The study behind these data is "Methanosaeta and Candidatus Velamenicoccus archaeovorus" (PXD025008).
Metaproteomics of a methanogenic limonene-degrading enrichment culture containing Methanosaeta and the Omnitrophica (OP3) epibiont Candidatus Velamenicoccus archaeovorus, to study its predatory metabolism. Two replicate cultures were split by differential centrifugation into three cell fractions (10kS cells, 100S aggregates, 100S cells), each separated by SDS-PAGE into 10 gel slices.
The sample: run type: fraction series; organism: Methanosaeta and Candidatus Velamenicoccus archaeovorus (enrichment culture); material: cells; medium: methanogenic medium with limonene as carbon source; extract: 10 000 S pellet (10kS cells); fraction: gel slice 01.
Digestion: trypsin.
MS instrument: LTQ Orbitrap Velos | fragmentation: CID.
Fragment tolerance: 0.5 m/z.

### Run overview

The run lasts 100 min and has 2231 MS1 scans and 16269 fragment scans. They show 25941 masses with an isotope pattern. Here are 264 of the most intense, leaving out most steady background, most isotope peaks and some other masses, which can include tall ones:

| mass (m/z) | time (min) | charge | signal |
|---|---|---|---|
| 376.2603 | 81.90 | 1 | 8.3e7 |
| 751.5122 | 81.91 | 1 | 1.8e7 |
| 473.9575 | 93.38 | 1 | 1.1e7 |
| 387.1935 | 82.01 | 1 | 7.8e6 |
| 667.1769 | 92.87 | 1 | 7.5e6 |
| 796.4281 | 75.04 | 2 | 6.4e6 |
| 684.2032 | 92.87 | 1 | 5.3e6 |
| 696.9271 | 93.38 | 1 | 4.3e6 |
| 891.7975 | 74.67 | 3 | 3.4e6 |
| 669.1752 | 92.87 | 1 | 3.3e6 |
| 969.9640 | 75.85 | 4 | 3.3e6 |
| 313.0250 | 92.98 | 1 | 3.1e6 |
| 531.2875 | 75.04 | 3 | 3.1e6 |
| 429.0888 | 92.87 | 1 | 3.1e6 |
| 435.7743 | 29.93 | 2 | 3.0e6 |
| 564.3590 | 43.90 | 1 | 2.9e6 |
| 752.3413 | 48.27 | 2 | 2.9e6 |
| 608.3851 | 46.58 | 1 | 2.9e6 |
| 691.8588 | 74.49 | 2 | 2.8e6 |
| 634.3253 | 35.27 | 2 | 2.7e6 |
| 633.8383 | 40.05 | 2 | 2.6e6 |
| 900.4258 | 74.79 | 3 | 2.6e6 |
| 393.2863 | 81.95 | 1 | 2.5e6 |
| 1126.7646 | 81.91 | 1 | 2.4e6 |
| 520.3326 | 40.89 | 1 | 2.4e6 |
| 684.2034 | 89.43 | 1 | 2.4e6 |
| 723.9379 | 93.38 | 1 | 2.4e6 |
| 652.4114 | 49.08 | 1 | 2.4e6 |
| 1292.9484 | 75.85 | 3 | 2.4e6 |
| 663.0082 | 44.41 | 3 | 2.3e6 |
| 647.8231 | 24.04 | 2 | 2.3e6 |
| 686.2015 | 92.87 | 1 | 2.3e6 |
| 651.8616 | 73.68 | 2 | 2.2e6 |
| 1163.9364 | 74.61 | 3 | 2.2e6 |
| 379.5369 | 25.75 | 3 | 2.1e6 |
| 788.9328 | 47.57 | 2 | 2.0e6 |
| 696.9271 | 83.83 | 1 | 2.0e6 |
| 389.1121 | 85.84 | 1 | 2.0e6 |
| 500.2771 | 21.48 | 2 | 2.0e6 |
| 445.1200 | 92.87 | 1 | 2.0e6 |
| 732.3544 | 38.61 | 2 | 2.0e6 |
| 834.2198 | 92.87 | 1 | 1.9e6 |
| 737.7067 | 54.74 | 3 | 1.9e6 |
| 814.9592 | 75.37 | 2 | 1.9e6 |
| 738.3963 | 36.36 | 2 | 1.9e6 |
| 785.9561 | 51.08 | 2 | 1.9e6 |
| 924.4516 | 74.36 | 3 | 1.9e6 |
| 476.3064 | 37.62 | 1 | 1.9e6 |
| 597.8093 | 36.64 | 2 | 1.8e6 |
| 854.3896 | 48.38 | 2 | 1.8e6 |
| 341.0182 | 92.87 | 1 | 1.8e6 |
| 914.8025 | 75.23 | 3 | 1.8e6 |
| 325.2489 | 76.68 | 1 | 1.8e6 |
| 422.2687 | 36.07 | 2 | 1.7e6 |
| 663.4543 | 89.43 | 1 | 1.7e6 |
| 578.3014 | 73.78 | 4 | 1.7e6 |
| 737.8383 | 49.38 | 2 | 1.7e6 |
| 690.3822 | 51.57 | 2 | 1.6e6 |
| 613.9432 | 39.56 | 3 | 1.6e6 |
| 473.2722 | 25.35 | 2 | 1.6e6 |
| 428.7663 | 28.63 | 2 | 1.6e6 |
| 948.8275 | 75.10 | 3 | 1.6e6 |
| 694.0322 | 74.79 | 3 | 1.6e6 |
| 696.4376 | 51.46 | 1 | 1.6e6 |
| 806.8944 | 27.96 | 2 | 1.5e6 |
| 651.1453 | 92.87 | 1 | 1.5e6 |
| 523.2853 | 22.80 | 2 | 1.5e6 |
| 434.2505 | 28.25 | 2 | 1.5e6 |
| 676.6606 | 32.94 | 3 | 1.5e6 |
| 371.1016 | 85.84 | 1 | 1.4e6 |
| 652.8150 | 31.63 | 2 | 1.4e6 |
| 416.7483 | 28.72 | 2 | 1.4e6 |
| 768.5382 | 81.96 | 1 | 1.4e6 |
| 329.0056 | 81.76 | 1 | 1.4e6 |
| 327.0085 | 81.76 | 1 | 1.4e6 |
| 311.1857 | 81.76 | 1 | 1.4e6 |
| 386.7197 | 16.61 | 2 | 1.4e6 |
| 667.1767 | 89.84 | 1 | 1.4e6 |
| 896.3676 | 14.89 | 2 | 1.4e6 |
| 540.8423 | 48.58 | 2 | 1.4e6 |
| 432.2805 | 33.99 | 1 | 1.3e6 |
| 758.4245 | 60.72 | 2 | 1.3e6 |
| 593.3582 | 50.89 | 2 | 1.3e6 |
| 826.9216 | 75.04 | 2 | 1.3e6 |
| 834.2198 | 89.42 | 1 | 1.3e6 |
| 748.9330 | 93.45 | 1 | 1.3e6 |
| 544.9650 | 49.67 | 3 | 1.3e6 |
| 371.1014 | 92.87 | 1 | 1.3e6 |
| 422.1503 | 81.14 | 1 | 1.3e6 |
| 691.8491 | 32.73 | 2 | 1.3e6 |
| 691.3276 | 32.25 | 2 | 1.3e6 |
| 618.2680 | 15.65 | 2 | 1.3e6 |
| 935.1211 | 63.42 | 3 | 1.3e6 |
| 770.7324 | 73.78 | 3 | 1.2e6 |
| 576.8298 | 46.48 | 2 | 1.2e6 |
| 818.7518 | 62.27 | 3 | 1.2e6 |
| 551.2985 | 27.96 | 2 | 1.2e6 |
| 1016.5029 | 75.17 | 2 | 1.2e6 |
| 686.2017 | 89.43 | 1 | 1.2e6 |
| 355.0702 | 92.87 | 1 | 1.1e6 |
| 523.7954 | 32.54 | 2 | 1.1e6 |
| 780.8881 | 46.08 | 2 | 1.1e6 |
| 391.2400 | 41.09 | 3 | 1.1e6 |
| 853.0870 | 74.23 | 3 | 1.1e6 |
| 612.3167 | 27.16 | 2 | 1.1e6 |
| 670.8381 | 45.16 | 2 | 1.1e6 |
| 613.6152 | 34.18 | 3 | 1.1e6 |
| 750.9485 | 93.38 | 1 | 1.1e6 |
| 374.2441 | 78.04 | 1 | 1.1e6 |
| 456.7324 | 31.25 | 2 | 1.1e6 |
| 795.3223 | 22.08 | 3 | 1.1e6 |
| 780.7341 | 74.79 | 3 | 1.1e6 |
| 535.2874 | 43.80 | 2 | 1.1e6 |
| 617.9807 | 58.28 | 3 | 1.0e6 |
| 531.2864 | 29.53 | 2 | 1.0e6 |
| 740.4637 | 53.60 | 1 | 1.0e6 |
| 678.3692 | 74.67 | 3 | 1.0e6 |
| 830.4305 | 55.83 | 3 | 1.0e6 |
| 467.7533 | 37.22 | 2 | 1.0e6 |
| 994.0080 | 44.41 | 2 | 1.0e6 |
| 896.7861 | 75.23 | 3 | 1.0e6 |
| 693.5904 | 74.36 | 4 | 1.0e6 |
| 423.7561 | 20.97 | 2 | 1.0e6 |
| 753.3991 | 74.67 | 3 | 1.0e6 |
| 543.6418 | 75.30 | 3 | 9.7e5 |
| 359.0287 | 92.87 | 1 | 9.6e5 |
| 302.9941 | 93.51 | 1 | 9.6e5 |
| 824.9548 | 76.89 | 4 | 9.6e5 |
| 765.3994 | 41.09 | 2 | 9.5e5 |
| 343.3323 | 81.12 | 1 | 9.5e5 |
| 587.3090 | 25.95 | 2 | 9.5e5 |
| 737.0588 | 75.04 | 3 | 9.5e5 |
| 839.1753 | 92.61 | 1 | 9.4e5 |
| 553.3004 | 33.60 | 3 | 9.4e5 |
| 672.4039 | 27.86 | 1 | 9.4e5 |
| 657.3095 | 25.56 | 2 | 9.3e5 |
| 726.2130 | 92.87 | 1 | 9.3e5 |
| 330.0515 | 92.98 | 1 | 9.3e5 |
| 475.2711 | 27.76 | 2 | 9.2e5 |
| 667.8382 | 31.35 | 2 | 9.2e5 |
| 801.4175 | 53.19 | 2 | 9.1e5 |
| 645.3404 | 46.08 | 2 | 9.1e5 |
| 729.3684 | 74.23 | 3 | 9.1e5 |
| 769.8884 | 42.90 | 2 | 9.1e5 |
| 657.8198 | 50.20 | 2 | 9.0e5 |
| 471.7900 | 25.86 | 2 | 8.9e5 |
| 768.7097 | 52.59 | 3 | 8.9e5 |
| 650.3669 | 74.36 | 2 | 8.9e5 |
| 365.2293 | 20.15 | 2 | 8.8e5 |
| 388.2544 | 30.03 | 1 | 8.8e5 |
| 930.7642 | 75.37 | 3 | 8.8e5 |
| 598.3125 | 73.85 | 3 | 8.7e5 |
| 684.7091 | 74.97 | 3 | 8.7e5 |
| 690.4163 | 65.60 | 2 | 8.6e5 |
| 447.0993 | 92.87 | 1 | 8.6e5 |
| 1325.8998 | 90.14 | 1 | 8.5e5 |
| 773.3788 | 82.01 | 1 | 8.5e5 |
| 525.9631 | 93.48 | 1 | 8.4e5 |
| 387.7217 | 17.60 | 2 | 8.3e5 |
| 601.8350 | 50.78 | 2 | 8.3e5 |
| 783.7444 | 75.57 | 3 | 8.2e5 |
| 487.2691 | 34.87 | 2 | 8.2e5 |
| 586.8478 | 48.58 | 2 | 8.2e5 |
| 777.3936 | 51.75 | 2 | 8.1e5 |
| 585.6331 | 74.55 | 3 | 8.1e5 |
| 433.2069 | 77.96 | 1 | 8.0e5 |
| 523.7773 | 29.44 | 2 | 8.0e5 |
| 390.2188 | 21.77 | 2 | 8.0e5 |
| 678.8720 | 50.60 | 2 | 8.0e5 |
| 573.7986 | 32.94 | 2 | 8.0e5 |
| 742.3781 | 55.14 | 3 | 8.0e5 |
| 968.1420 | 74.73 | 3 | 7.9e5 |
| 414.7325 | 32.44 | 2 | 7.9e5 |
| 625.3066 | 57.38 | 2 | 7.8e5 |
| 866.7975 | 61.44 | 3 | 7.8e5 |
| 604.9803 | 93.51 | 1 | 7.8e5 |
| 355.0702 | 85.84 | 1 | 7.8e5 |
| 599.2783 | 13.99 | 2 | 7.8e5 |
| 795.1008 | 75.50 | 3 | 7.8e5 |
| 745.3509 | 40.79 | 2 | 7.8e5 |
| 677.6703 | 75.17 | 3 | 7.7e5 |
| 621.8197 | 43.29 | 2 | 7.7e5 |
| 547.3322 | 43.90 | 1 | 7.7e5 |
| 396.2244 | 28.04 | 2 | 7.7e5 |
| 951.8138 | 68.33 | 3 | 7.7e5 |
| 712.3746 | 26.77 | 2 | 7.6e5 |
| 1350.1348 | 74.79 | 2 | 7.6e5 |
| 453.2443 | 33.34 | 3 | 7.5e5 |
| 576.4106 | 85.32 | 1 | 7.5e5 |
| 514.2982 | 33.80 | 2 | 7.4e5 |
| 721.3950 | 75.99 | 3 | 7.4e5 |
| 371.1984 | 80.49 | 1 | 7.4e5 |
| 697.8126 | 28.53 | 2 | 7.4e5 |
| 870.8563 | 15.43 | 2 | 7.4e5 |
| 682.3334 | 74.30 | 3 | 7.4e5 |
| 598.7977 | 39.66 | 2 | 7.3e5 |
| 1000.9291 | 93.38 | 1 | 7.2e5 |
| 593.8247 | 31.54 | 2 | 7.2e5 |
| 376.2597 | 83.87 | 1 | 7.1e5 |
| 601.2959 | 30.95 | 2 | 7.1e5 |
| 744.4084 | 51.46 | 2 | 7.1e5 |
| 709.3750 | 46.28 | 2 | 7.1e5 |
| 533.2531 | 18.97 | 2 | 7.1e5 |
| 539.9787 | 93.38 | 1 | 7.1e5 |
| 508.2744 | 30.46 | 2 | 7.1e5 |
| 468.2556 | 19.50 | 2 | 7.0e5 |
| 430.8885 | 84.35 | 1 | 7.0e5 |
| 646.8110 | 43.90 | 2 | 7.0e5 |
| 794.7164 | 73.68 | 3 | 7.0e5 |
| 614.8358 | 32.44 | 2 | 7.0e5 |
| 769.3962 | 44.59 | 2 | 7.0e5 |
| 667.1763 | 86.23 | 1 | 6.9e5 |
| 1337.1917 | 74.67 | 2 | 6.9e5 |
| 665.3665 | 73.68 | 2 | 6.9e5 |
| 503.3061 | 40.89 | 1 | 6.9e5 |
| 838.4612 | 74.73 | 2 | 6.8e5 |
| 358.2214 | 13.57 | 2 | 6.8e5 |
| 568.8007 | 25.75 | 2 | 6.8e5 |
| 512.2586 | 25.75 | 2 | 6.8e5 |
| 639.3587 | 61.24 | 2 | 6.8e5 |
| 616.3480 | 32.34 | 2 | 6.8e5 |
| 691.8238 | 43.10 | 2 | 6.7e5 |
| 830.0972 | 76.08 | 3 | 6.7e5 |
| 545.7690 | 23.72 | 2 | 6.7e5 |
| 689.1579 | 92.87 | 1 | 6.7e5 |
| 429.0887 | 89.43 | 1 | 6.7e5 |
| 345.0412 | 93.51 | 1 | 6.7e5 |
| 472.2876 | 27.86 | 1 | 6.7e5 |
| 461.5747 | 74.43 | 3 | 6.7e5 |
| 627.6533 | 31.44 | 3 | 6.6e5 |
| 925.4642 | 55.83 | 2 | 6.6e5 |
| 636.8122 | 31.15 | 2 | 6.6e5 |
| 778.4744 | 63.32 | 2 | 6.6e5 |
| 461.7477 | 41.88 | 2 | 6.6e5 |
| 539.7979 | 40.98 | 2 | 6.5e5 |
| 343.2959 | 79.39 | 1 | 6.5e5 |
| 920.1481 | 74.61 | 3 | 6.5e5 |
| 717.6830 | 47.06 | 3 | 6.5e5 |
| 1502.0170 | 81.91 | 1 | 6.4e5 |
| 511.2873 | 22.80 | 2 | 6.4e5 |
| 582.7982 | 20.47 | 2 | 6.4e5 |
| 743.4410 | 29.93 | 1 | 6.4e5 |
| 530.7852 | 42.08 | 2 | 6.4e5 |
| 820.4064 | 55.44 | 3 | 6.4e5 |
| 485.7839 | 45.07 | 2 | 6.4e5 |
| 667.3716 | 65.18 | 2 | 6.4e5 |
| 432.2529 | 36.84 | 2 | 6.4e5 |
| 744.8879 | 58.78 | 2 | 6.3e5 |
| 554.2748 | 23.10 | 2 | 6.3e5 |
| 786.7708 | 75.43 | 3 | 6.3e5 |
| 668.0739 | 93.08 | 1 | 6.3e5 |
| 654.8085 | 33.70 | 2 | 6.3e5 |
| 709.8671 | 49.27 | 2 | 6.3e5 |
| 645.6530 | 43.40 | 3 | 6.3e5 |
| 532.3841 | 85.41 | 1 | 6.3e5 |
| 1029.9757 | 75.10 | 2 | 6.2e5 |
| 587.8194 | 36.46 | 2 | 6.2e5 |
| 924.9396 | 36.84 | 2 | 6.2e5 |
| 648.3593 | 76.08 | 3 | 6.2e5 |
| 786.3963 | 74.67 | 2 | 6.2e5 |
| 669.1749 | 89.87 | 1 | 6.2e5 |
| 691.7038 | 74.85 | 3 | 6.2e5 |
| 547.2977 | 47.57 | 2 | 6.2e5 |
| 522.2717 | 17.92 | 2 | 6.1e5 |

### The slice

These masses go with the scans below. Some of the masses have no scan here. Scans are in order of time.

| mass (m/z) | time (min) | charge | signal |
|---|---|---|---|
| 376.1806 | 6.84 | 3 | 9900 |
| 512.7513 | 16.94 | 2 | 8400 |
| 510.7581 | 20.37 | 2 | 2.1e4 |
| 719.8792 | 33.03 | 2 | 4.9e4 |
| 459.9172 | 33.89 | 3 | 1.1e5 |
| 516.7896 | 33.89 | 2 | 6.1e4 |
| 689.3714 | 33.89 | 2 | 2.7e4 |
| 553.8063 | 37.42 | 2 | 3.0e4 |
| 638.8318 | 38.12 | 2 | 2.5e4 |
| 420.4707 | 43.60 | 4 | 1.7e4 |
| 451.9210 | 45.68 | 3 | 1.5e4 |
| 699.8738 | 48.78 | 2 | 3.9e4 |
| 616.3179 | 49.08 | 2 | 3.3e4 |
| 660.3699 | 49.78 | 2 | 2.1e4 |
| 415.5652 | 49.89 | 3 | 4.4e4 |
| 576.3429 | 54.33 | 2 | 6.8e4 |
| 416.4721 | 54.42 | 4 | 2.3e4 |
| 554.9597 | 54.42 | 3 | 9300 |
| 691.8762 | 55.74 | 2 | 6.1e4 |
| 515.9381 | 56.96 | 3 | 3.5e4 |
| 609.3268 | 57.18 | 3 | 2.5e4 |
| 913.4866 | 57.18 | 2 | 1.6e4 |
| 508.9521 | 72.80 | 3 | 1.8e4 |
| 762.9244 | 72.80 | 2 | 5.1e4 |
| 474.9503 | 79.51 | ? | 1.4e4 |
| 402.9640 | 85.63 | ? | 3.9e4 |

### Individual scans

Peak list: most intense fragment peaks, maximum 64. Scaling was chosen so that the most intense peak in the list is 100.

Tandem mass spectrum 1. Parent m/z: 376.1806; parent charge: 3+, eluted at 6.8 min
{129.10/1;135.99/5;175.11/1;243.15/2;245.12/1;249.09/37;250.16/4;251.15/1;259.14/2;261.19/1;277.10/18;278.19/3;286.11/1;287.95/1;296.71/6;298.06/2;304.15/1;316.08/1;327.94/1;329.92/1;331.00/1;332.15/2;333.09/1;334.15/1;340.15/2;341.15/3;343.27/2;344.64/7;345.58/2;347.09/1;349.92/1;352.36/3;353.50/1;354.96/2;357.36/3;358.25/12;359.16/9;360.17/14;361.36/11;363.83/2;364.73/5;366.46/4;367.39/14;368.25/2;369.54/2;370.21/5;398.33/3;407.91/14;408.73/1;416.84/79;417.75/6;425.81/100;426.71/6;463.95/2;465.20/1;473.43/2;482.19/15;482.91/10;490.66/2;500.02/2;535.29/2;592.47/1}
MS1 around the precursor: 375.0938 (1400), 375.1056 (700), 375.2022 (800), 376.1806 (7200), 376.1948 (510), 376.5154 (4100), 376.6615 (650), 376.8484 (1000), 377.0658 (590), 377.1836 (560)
Top candidate: YIEEGHHGGK
Probability: 99%
Ions assigned:
y8²⁺: 425.81
y8-H2O²⁺: 416.84
a2: 249.09
b2: 277.10
y4: 398.33
y3-H2O: 243.15

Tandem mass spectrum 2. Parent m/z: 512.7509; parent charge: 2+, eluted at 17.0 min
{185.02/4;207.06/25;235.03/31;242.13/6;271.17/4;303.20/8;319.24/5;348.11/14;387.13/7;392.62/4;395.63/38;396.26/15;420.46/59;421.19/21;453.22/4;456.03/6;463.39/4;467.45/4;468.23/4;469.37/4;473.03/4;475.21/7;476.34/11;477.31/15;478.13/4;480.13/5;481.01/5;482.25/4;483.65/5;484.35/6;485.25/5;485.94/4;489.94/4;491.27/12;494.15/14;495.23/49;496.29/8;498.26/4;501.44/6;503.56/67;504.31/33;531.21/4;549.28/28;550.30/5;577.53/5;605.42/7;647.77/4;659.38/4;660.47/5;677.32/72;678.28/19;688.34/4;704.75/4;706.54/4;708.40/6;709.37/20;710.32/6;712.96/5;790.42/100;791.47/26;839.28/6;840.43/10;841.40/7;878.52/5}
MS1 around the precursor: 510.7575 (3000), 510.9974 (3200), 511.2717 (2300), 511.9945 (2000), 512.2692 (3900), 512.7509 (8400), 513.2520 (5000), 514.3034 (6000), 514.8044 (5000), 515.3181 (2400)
Top candidate: AYIQETGDK
Probability: 99%
Ions assigned:
y7: 790.42
y6: 677.32
precursor-H2O²⁺: 503.56
y4: 420.46
y7²⁺: 395.63
b2: 235.03
y5: 549.28
y7 13C: 791.47
a2: 207.06
y6 13C: 678.28
y8²⁺: 477.31
b3: 348.11
b4: 476.34
b5: 605.42
y5 13C: 550.30
y3: 319.24
b8: 878.52
b6-H2O: 688.34
y5-H2O: 531.21
b6: 706.54
y6-H2O: 659.38

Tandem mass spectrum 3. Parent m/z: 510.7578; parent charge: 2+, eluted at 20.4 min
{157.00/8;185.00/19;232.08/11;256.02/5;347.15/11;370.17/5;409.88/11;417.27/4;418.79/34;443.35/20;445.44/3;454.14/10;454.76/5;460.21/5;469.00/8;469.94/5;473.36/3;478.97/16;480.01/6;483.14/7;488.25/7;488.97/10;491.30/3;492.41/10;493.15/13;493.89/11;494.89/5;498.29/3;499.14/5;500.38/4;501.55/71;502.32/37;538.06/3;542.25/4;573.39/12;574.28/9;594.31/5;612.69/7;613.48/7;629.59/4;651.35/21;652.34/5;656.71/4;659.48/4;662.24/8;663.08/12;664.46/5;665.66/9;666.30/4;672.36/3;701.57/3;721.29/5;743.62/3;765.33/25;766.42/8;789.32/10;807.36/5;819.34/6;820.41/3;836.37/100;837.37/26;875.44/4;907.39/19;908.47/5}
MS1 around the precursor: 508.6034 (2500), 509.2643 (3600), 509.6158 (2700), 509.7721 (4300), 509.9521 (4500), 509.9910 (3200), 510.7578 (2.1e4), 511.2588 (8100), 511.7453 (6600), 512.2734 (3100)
Top candidate: IAANGDFANK
Probability: 90%
Ions assigned:
y8: 836.37
precursor-H2O²⁺: 501.55
y8²⁺: 418.79
y8 13C: 837.37
y7: 765.33
y6: 651.35
y9: 907.39
b2: 185.00
y8-H2O²⁺: 409.88
y9²⁺: 454.14
y7 13C: 766.42
y8-NH3: 819.34
y9 13C: 908.47
y6 13C: 652.34
y5: 594.31
b4: 370.17
b6: 542.25
y8-NH3 13C: 820.41
b7-NH3: 672.36

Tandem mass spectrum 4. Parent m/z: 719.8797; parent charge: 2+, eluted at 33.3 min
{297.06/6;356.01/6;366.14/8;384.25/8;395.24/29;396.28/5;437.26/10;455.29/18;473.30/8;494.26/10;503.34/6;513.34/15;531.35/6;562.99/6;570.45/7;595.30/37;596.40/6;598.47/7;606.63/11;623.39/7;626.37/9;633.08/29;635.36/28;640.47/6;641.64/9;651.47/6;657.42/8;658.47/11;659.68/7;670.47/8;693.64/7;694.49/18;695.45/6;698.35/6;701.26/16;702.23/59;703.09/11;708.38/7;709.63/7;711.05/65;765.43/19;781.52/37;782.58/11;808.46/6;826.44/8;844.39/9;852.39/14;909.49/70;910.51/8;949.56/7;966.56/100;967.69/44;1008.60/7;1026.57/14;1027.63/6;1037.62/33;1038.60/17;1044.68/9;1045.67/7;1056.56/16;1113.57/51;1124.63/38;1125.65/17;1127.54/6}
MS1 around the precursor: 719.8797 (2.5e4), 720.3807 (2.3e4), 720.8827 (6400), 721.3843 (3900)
Top candidate: VGSASAGQSVTVTFK
Probability: 99%
Ions assigned:
y9: 966.56
y8: 909.49
precursor-H2O²⁺: 711.05
y9 13C: 967.69
y11: 1124.63
y7: 781.52
y5: 595.30
y10: 1037.62
y3: 395.24
b6-H2O: 455.29
y6: 694.49
y11 13C: 1125.65
y10 13C: 1038.60
b12-H2O: 1026.57
y7 13C: 782.58
b8: 658.47
y4: 494.26
b10: 844.39
b12: 1044.68
b5-H2O: 384.25
y14²⁺: 670.47
b10-H2O: 826.44
y8 13C: 910.51
b6: 473.30
y9-NH3: 949.56
b12 13C: 1045.67
y12²⁺: 598.47
y5 13C: 596.40
b8-H2O: 640.47
y11²⁺: 562.99
b13-H2O: 1127.54
y6 13C: 695.45
y3 13C: 396.28

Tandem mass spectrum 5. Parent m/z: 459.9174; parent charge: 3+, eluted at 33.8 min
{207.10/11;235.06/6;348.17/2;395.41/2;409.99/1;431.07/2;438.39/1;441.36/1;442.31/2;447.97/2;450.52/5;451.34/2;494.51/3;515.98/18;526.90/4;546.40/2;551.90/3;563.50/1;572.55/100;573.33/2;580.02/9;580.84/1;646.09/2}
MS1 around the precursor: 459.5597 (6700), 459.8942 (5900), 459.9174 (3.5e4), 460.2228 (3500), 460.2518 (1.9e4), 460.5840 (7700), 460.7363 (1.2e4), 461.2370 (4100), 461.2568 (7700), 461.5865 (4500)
Top candidate: SFLLQDKDGQVK
Probability: 99%
Ions assigned:
y10²⁺: 572.55
y9²⁺: 515.98
a2: 207.10
b2: 235.06
y11²⁺: 646.09
y5: 546.40

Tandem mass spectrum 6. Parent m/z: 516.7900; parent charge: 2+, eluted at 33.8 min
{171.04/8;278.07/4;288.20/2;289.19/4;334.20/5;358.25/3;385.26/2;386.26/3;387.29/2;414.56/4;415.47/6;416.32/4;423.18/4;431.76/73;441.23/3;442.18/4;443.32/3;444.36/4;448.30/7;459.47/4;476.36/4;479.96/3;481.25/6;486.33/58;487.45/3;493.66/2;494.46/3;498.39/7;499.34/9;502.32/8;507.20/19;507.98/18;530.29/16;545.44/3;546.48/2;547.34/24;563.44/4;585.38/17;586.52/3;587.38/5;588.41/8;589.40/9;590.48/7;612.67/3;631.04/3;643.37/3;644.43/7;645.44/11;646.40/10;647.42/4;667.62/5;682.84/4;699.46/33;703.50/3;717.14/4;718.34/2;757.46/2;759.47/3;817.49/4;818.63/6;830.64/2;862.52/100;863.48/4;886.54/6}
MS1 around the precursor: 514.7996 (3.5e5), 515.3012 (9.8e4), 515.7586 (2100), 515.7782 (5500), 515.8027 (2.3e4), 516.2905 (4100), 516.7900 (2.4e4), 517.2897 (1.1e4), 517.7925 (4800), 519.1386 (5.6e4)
Top candidate: AVYNVPLEK
Probability: 99%
Ions assigned:
y7: 862.52
y7²⁺: 431.76
y4: 486.33
y6: 699.46
b5: 547.34
y5: 585.38
b5-NH3: 530.29
b2: 171.04
b6: 644.43
b4: 448.30
b8: 886.54
b3: 334.20
y7 13C: 863.48
y5 13C: 586.52
y4 13C: 487.45
b7: 757.46

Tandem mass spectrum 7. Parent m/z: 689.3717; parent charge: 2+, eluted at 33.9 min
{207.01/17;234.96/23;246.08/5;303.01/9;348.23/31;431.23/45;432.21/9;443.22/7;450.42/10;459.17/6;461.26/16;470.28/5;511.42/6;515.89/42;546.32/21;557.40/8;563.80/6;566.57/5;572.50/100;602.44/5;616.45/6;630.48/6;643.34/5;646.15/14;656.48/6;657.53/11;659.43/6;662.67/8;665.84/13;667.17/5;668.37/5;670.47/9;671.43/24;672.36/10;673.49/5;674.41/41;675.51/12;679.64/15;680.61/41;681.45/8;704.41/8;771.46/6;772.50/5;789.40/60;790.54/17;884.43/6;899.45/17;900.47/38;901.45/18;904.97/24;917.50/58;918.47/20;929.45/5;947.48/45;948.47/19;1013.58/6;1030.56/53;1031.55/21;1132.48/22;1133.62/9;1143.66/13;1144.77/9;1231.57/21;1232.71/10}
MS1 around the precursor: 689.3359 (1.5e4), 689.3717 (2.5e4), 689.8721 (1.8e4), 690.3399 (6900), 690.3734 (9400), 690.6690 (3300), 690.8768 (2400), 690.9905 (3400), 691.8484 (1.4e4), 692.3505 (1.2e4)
Same neutral mass as scan 5, at another charge and at about the same time. Recurring here: that scan's b2, y5, y9²⁺, y10²⁺ and y11²⁺.
Top candidate: SFLLQDKDGQVK
Probability: 99%
Ions assigned:
y10²⁺: 572.50
y7: 789.40
y8: 917.50
y9: 1030.56
y4: 431.23
b8: 947.48
y9²⁺: 515.89
precursor-H2O²⁺: 680.61
y6: 674.41
y8-NH3: 900.47
b3: 348.23
b2: 234.96
b10: 1132.48
b11: 1231.57
y5: 546.32
y9 13C: 1031.55
y8 13C: 918.47
b8 13C: 948.47
y8-NH3 13C: 901.45
y7 13C: 790.54
y8-H2O: 899.45
a2: 207.01
b4: 461.26
y11²⁺: 646.15
y10: 1143.66
y6 13C: 675.51
b11 13C: 1232.71
y8-H2O²⁺: 450.42
b10 13C: 1133.62
y10 13C: 1144.77
y4 13C: 432.21
b6: 704.41
b4-H2O: 443.22
b11²⁺: 616.45
y9-NH3: 1013.58
y6-H2O: 656.48
y8²⁺: 459.17
y7-H2O: 771.46
y2: 246.08
b8-H2O: 929.45

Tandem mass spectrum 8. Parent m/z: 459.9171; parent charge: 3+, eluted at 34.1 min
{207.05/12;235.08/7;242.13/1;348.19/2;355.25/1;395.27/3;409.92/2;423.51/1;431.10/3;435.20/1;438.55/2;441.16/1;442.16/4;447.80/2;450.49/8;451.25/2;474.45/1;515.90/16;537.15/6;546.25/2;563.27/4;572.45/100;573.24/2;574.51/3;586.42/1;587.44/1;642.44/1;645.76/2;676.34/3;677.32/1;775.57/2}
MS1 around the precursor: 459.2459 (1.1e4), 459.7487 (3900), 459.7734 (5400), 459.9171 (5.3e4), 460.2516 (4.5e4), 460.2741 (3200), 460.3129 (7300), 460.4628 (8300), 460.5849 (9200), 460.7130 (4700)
Same neutral mass as scan 7, in a different charge state and at about the same time. Shared peaks include that scan's b2, b3, y5, y9²⁺ and y10²⁺.
Top candidate: SFLLQDKDGQVK
Probability: 99%
Ions assigned:
y10²⁺: 572.45
y9²⁺: 515.90
a2: 207.05
y8-H2O²⁺: 450.49
b2: 235.08
y10-H2O²⁺: 563.27
y7²⁺: 395.27
y5: 546.25
b3: 348.19

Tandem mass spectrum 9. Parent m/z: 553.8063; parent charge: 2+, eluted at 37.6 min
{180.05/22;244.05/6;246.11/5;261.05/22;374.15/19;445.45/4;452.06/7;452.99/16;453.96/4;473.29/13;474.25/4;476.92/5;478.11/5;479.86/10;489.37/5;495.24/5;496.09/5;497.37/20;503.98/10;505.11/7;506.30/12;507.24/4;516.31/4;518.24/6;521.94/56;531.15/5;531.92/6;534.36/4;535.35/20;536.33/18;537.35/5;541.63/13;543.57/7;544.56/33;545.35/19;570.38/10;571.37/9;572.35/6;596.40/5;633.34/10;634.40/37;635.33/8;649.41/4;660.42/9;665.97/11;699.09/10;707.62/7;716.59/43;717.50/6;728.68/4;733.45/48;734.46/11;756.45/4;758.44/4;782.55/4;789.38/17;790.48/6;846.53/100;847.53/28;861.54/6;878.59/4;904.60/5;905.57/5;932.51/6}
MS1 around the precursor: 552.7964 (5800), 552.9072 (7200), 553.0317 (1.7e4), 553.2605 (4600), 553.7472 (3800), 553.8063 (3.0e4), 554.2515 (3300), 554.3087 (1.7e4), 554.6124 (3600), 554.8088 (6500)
Top candidate: IM[Oxidation]IVQM[Oxidation]LAR
Probability: 99%
Ions assigned:
y7: 846.53
y6: 733.45
y5: 634.40
precursor-H2O²⁺: 544.56
y7 13C: 847.53
b2: 261.05
y8²⁺: 497.37
b3: 374.15
b4: 473.29
y4: 506.30
y6 13C: 734.46
y5 13C: 635.33
b8: 932.51
b7: 861.54
y2: 246.11
y4-NH3: 489.37
b4 13C: 474.25
y4 13C: 507.24

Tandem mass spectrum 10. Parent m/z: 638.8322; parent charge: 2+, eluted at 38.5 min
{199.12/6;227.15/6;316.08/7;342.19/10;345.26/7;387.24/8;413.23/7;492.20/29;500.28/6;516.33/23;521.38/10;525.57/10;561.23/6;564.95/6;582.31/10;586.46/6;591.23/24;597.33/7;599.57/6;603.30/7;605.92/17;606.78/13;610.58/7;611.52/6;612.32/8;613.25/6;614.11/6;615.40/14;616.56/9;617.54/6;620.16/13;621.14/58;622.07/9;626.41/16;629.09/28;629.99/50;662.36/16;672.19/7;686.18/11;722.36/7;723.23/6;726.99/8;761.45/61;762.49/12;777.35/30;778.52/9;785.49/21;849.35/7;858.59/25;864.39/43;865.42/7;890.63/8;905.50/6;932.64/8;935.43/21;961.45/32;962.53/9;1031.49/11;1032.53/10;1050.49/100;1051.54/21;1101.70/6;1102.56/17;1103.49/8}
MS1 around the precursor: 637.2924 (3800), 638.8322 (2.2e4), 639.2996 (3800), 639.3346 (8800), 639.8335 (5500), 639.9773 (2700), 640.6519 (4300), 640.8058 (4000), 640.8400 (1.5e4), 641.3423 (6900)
Top candidate: IIDASDAVM[Oxidation]VAR
Probability: 99%
Ions assigned:
y10: 1050.49
precursor-H2O²⁺: 629.99
y8: 864.39
y7: 777.35
y4: 492.20
y5: 591.23
b8: 785.49
y10 13C: 1051.54
y9: 935.43
b11: 1102.56
y6: 662.36
b6: 615.40
b10: 1031.49
b7: 686.18
b3: 342.19
y11²⁺: 582.31
y7 13C: 778.52
b11 13C: 1103.49
b4: 413.23
y3: 345.26
b6-H2O: 597.33
y8 13C: 865.42
a2: 199.12
b2: 227.15
b5: 500.28

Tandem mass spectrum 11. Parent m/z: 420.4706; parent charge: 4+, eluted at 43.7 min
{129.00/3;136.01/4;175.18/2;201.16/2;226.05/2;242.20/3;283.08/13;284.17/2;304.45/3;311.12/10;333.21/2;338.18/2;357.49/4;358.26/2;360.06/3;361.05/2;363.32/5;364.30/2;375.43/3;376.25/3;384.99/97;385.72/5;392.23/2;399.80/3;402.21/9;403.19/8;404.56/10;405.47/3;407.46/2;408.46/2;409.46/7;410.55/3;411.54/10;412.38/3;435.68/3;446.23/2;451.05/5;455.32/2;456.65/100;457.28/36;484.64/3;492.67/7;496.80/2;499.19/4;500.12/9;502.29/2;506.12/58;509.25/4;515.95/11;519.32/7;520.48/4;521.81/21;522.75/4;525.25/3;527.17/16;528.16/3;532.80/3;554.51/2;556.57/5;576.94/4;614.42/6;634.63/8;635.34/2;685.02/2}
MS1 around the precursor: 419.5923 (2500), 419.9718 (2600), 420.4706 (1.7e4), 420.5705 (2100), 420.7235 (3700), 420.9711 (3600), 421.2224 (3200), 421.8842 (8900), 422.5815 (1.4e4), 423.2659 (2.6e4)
Top candidate: YFTDLKPIM[Oxidation]EHIR
Probability: 99%
Ions assigned:
y7²⁺: 456.65
b6²⁺ or y9³⁺: 384.99
y12³⁺: 506.12
y11³⁺: 457.28
b4: 527.17
a2: 283.08
b2: 311.12
y10²⁺: 634.63
b4-H2O: 509.25
y9²⁺: 576.94
b4 13C: 528.16
y11²⁺: 685.02

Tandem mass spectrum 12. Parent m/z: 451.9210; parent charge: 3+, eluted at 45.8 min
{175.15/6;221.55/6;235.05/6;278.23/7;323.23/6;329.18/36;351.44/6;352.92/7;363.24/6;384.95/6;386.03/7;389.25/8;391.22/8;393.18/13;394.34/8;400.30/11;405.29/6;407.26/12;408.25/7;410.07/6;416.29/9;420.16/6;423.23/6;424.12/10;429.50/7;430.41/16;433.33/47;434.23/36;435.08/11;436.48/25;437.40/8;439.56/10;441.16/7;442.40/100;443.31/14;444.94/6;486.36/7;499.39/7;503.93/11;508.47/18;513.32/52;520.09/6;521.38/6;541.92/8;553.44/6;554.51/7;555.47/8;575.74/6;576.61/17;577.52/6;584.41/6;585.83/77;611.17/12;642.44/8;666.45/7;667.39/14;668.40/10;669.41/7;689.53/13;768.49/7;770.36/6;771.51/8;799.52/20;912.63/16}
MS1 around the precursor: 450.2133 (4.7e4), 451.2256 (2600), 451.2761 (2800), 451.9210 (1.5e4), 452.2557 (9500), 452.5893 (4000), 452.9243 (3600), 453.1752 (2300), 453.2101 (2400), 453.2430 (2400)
Top candidate: DAERLDVIIGPR
Probability: 99%
Ions assigned:
y4: 442.40
b9²⁺: 513.32
y3: 329.18
b7: 799.52
b8: 912.63
y4 13C: 443.31
y11-H2O²⁺: 611.17
b7²⁺: 400.30
b10²⁺: 541.92
b7-H2O²⁺: 391.22
y5: 555.47
y10²⁺: 584.41
y1: 175.15
y9²⁺: 520.09

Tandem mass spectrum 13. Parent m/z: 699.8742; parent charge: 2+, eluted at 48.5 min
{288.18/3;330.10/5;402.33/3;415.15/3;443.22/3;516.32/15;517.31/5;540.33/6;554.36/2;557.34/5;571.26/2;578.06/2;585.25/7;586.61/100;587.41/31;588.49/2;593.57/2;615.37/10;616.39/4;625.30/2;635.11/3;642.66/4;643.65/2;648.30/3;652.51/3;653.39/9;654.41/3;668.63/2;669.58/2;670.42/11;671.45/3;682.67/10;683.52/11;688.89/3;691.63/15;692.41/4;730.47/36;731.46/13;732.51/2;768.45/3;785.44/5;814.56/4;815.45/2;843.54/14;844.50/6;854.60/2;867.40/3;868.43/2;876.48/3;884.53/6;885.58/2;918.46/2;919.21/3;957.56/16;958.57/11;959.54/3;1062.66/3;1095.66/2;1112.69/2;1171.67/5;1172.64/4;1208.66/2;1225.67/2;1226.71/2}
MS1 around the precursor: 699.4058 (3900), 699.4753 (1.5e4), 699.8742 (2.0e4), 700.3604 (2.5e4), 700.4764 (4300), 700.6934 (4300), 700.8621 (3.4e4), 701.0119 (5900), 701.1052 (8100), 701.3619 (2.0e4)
Top candidate: NLPM[Oxidation]LNDPTVLR
Probability: 85%
Ions assigned:
y10²⁺: 586.61
y6-NH3: 683.52
y10: 1171.67
a5: 557.34
y10 13C: 1172.64
y2: 288.18

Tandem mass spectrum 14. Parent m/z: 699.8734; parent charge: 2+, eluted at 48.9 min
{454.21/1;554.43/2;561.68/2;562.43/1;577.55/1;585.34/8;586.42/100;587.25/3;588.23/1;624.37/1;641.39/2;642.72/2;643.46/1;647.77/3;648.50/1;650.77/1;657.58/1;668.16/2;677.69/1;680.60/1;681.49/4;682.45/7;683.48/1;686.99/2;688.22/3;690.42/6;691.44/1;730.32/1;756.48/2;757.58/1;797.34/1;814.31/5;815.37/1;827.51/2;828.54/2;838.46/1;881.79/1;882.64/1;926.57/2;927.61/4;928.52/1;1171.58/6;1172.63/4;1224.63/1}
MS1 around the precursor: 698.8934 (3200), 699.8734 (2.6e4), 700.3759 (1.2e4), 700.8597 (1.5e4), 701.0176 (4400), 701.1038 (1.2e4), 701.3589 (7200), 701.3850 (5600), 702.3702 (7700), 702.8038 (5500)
Top candidate: NLPM[Oxidation]LNDPTVLR
Probability: 99%
Ions assigned:
y10²⁺: 586.42
y6-H2O: 682.45
y10: 1171.58
b7: 814.31
y8: 927.61
y10 13C: 1172.63
y6-H2O 13C: 683.48
y8 13C: 928.52
b7 13C: 815.37

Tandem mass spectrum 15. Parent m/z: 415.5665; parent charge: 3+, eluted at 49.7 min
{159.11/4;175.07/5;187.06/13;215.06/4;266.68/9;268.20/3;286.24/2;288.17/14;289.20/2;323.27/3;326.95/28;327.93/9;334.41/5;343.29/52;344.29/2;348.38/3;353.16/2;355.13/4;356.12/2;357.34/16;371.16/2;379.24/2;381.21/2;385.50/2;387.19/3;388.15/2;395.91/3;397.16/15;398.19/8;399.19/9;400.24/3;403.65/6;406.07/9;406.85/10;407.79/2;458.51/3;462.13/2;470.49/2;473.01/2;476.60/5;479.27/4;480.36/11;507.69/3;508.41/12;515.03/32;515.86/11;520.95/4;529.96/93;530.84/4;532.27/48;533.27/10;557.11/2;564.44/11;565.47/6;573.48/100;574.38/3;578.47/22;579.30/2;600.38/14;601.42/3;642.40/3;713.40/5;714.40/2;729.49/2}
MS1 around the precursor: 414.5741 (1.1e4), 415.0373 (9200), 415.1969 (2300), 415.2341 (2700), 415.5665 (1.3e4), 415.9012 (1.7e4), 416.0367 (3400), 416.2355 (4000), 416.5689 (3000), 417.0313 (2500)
Top candidate: VSVKDALDEIR
Probability: 99%
Ions assigned:
y10²⁺: 573.48
y9²⁺: 529.96
y4: 532.27
b7²⁺: 357.34
b4-NH3: 397.16
y2: 288.17
b6: 600.38
b2: 187.06
y10-H2O²⁺: 564.44
y8²⁺: 480.36
y4 13C: 533.27
y4²⁺: 266.68
y3-H2O: 399.19
b7: 713.40
y1: 175.07
b9²⁺: 479.27
a2: 159.11
y5²⁺: 323.27
b3-H2O: 268.20
b6 13C: 601.42
b3: 286.24
b7 13C: 714.40

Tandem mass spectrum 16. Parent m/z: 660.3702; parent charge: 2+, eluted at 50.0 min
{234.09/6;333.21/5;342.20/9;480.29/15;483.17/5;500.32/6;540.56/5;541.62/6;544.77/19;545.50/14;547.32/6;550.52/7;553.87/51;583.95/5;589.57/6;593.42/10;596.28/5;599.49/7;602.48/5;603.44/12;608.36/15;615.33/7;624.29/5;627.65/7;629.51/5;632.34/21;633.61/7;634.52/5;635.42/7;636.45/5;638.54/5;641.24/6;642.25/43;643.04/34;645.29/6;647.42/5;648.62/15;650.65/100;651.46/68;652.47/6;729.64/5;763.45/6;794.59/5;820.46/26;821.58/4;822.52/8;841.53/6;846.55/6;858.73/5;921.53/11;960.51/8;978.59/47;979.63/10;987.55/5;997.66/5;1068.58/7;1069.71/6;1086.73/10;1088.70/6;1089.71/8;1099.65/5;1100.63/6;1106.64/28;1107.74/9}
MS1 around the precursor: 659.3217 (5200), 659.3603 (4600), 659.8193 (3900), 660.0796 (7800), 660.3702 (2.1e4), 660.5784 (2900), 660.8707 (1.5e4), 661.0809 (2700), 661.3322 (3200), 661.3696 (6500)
Top candidate: NVQGTGLGLFVSK
Probability: 99%
Ions assigned:
y11²⁺: 553.87
y10: 978.59
y11: 1106.64
y8: 820.46
y6-H2O: 632.34
y4: 480.29
y12²⁺: 603.44
y9: 921.53
b11: 1086.73
y5: 593.42
y10 13C: 979.63
y11 13C: 1107.74
b3: 342.20
b9-H2O: 822.52
y10-H2O: 960.51
y11-NH3: 1089.71
b11-H2O: 1068.58
y7: 763.45
b5: 500.32
y2: 234.09
y11-H2O: 1088.70
b10: 987.55
y3: 333.21
b5-NH3: 483.17
y8 13C: 821.58

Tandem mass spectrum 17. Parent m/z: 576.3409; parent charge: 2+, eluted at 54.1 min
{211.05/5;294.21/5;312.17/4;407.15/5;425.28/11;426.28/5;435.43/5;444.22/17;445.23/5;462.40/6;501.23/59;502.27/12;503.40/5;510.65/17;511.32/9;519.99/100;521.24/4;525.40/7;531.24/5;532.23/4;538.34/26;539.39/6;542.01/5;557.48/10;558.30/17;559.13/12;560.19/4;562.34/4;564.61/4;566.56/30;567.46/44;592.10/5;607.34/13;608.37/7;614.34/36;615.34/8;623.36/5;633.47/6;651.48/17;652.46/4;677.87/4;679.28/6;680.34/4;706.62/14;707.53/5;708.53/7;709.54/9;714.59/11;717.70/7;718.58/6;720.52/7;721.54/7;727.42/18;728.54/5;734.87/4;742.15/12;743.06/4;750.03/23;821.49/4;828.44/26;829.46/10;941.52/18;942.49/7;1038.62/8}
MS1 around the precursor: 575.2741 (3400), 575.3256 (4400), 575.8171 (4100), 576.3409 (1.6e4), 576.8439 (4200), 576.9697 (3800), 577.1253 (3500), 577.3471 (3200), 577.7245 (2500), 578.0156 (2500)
Top candidate: IPLTLLGGPDR
Probability: 99%
Ions assigned:
y10²⁺: 519.99
y5: 501.23
precursor-H2O²⁺: 567.46
y6: 614.34
y8: 828.44
b5: 538.34
y7: 727.42
y9: 941.52
y4: 444.22
b6: 651.48
y5 13C: 502.27
b4: 425.28
y8 13C: 829.46
y6 13C: 615.34
y10: 1038.62
b7: 708.53
y9 13C: 942.49
b5 13C: 539.39
b6-H2O: 633.47
b2: 211.05
y7 13C: 728.54
y4 13C: 445.23
b6 13C: 652.46

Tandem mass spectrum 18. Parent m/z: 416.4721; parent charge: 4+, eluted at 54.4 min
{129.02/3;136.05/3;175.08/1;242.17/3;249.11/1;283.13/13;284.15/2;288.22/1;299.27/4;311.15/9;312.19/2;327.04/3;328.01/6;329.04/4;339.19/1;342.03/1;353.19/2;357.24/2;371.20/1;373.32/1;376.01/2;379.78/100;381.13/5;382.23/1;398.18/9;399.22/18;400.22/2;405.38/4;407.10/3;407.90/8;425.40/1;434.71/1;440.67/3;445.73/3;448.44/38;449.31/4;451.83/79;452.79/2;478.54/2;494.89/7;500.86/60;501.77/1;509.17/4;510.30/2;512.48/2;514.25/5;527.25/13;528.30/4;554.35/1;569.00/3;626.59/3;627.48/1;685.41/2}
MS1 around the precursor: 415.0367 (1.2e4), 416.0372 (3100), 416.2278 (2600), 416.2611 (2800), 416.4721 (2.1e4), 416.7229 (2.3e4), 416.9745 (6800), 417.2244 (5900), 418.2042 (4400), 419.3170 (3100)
Compared with scan 11, this peptide measures about 15.99 Da lighter. Recurring here: that scan's b2 and b4. Shifted by that mass, divided by the ion's charge: scan 11's y7²⁺ to 448.44, y9²⁺ to 569.00, y10²⁺ to 626.59, y11³⁺ to 451.83, y12³⁺ to 500.86.
Top candidate: YFTDLKPIMEHIR
Probability: 99%
Ions assigned:
y9³⁺: 379.78
y11³⁺: 451.83
y12³⁺: 500.86
y7²⁺: 448.44
a2: 283.13
b4: 527.25
b2: 311.15
b4 13C: 528.30
b4-H2O: 509.17
y10²⁺: 626.59
y9²⁺: 569.00
y5: 685.41
b4-H2O 13C: 510.30

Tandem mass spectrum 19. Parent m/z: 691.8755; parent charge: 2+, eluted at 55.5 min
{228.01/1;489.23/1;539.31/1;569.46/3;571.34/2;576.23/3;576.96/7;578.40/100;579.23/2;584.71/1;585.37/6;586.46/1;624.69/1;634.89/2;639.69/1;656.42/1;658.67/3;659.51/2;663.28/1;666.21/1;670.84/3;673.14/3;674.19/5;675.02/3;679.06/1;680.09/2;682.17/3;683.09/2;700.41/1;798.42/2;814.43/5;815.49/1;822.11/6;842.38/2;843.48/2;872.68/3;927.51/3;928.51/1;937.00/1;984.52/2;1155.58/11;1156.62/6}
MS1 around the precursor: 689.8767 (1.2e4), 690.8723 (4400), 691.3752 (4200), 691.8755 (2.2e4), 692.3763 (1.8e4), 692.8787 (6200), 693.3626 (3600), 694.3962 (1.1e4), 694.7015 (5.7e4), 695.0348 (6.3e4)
Relative to scan 14, this peptide measures about 16.00 Da lighter. The peaks in common include that scan's y8. Shifted by that mass, divided by the ion's charge: scan 14's y10 to 1155.58, y10²⁺ to 578.40.
Top candidate: NLPMLNDPTVLR
Probability: 99%
Ions assigned:
y10²⁺: 578.40
y10: 1155.58
y10 13C: 1156.62
y5: 585.37
y7: 814.43
y8: 927.51
y11²⁺: 634.89
y5 13C: 586.46
y7 13C: 815.49
y8 13C: 928.51

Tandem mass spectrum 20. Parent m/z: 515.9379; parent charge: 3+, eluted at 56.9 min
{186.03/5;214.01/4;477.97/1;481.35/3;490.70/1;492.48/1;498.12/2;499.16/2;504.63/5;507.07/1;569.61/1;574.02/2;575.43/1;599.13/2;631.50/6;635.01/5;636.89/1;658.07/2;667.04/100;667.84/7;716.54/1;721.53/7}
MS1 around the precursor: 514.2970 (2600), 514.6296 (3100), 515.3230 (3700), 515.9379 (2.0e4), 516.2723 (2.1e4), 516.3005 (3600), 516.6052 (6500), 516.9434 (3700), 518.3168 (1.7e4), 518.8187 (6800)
Top candidate: NVADYLSISSALHR
Probability: 90%
Ions assigned:
y12²⁺: 667.04
y11²⁺: 631.50
a2: 186.03
b2: 214.01

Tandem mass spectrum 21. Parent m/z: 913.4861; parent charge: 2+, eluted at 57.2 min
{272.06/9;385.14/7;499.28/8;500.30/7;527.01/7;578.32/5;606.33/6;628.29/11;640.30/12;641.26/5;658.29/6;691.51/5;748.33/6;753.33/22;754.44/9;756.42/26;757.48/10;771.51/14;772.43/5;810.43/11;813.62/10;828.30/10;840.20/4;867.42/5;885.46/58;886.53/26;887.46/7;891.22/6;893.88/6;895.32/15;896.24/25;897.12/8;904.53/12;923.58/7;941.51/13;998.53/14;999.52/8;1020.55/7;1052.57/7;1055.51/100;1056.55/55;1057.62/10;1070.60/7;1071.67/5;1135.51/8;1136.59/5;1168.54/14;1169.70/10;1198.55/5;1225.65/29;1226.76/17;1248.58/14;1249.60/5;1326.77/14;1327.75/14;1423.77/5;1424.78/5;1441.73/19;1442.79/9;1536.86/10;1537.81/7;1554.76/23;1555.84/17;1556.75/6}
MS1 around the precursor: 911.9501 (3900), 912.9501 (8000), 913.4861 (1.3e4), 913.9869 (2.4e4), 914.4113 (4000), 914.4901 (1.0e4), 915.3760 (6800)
Top candidate: ISIADTGIGIEQENLPR
Probability: 99%
Ions assigned:
y9: 1055.51
y7: 885.46
y9 13C: 1056.55
y11: 1225.65
y7 13C: 886.53
y6: 756.42
b15: 1554.76
b8-H2O: 753.33
y13 or b14: 1441.73
y11 13C: 1226.76
b15 13C: 1555.84
y10: 1168.54
y8: 998.53
y12: 1326.77
b8: 771.51
b10: 941.51
b7-H2O: 640.30
precursor-H2O²⁺: 904.53
b9-H2O: 810.43
y5: 628.29
y10 13C: 1169.70
b15-H2O: 1536.86
b9: 828.30
y6 13C: 757.48
y15²⁺: 813.62
b8-H2O 13C: 754.44
y2: 272.06
y4: 499.28
y8 13C: 999.52
b11-H2O: 1052.57
b11: 1070.60
b10-H2O: 923.58
b7: 658.29
b8 13C: 772.43
y7-H2O: 867.42
b11 13C: 1071.67
b7-H2O 13C: 641.26
b12: 1198.55

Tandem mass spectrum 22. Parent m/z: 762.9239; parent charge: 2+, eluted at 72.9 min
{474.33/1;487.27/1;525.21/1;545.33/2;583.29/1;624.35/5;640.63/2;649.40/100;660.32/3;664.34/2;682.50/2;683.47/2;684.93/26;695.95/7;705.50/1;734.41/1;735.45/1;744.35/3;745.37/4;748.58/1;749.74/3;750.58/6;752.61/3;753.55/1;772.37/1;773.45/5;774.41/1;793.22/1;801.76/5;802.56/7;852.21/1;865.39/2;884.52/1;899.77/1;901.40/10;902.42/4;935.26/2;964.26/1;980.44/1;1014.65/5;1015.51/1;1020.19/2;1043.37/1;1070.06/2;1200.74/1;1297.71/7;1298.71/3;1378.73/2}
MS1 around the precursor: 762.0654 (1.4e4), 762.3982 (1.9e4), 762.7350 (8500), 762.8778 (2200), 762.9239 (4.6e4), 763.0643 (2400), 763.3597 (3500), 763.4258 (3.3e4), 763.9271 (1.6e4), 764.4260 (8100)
Top candidate: GVAPWLQLDADVLK
Probability: 99%
Ions assigned:
y11²⁺: 649.40
y12²⁺: 684.93
y8: 901.40
y11: 1297.71
y7: 773.45
y9: 1014.65
b6: 624.35
y8 13C: 902.42
y6: 660.32
y11 13C: 1298.71
y5: 545.33
b8: 865.39
b13: 1378.73
y9 13C: 1015.51
y7 13C: 774.41
y4: 474.33

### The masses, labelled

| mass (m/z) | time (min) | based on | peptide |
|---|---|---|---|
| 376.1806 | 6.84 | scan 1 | YIEEGHHGGK |
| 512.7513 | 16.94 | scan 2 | AYIQETGDK |
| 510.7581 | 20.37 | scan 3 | IAANGDFANK |
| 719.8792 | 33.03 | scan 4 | VGSASAGQSVTVTFK |
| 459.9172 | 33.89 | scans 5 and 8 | SFLLQDKDGQVK |
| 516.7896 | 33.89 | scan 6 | AVYNVPLEK |
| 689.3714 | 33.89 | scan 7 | SFLLQDKDGQVK |
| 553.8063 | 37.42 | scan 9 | IM[Oxidation]IVQM[Oxidation]LAR |
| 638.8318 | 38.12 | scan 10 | IIDASDAVM[Oxidation]VAR |
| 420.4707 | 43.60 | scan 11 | YFTDLKPIM[Oxidation]EHIR |
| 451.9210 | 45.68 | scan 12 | DAERLDVIIGPR |
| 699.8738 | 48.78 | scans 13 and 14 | NLPM[Oxidation]LNDPTVLR |
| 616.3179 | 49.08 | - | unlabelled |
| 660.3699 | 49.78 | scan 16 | NVQGTGLGLFVSK |
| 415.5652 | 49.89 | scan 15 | VSVKDALDEIR |
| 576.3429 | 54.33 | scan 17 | IPLTLLGGPDR |
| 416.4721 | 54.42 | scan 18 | YFTDLKPIMEHIR |
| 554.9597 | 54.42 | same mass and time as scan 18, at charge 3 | YFTDLKPIMEHIR |
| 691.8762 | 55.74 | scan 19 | NLPMLNDPTVLR |
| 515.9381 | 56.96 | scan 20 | NVADYLSISSALHR |
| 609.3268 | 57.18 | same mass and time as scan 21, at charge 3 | ISIADTGIGIEQENLPR |
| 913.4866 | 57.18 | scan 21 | ISIADTGIGIEQENLPR |
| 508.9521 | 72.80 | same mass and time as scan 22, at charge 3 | GVAPWLQLDADVLK |
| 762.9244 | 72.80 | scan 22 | GVAPWLQLDADVLK |
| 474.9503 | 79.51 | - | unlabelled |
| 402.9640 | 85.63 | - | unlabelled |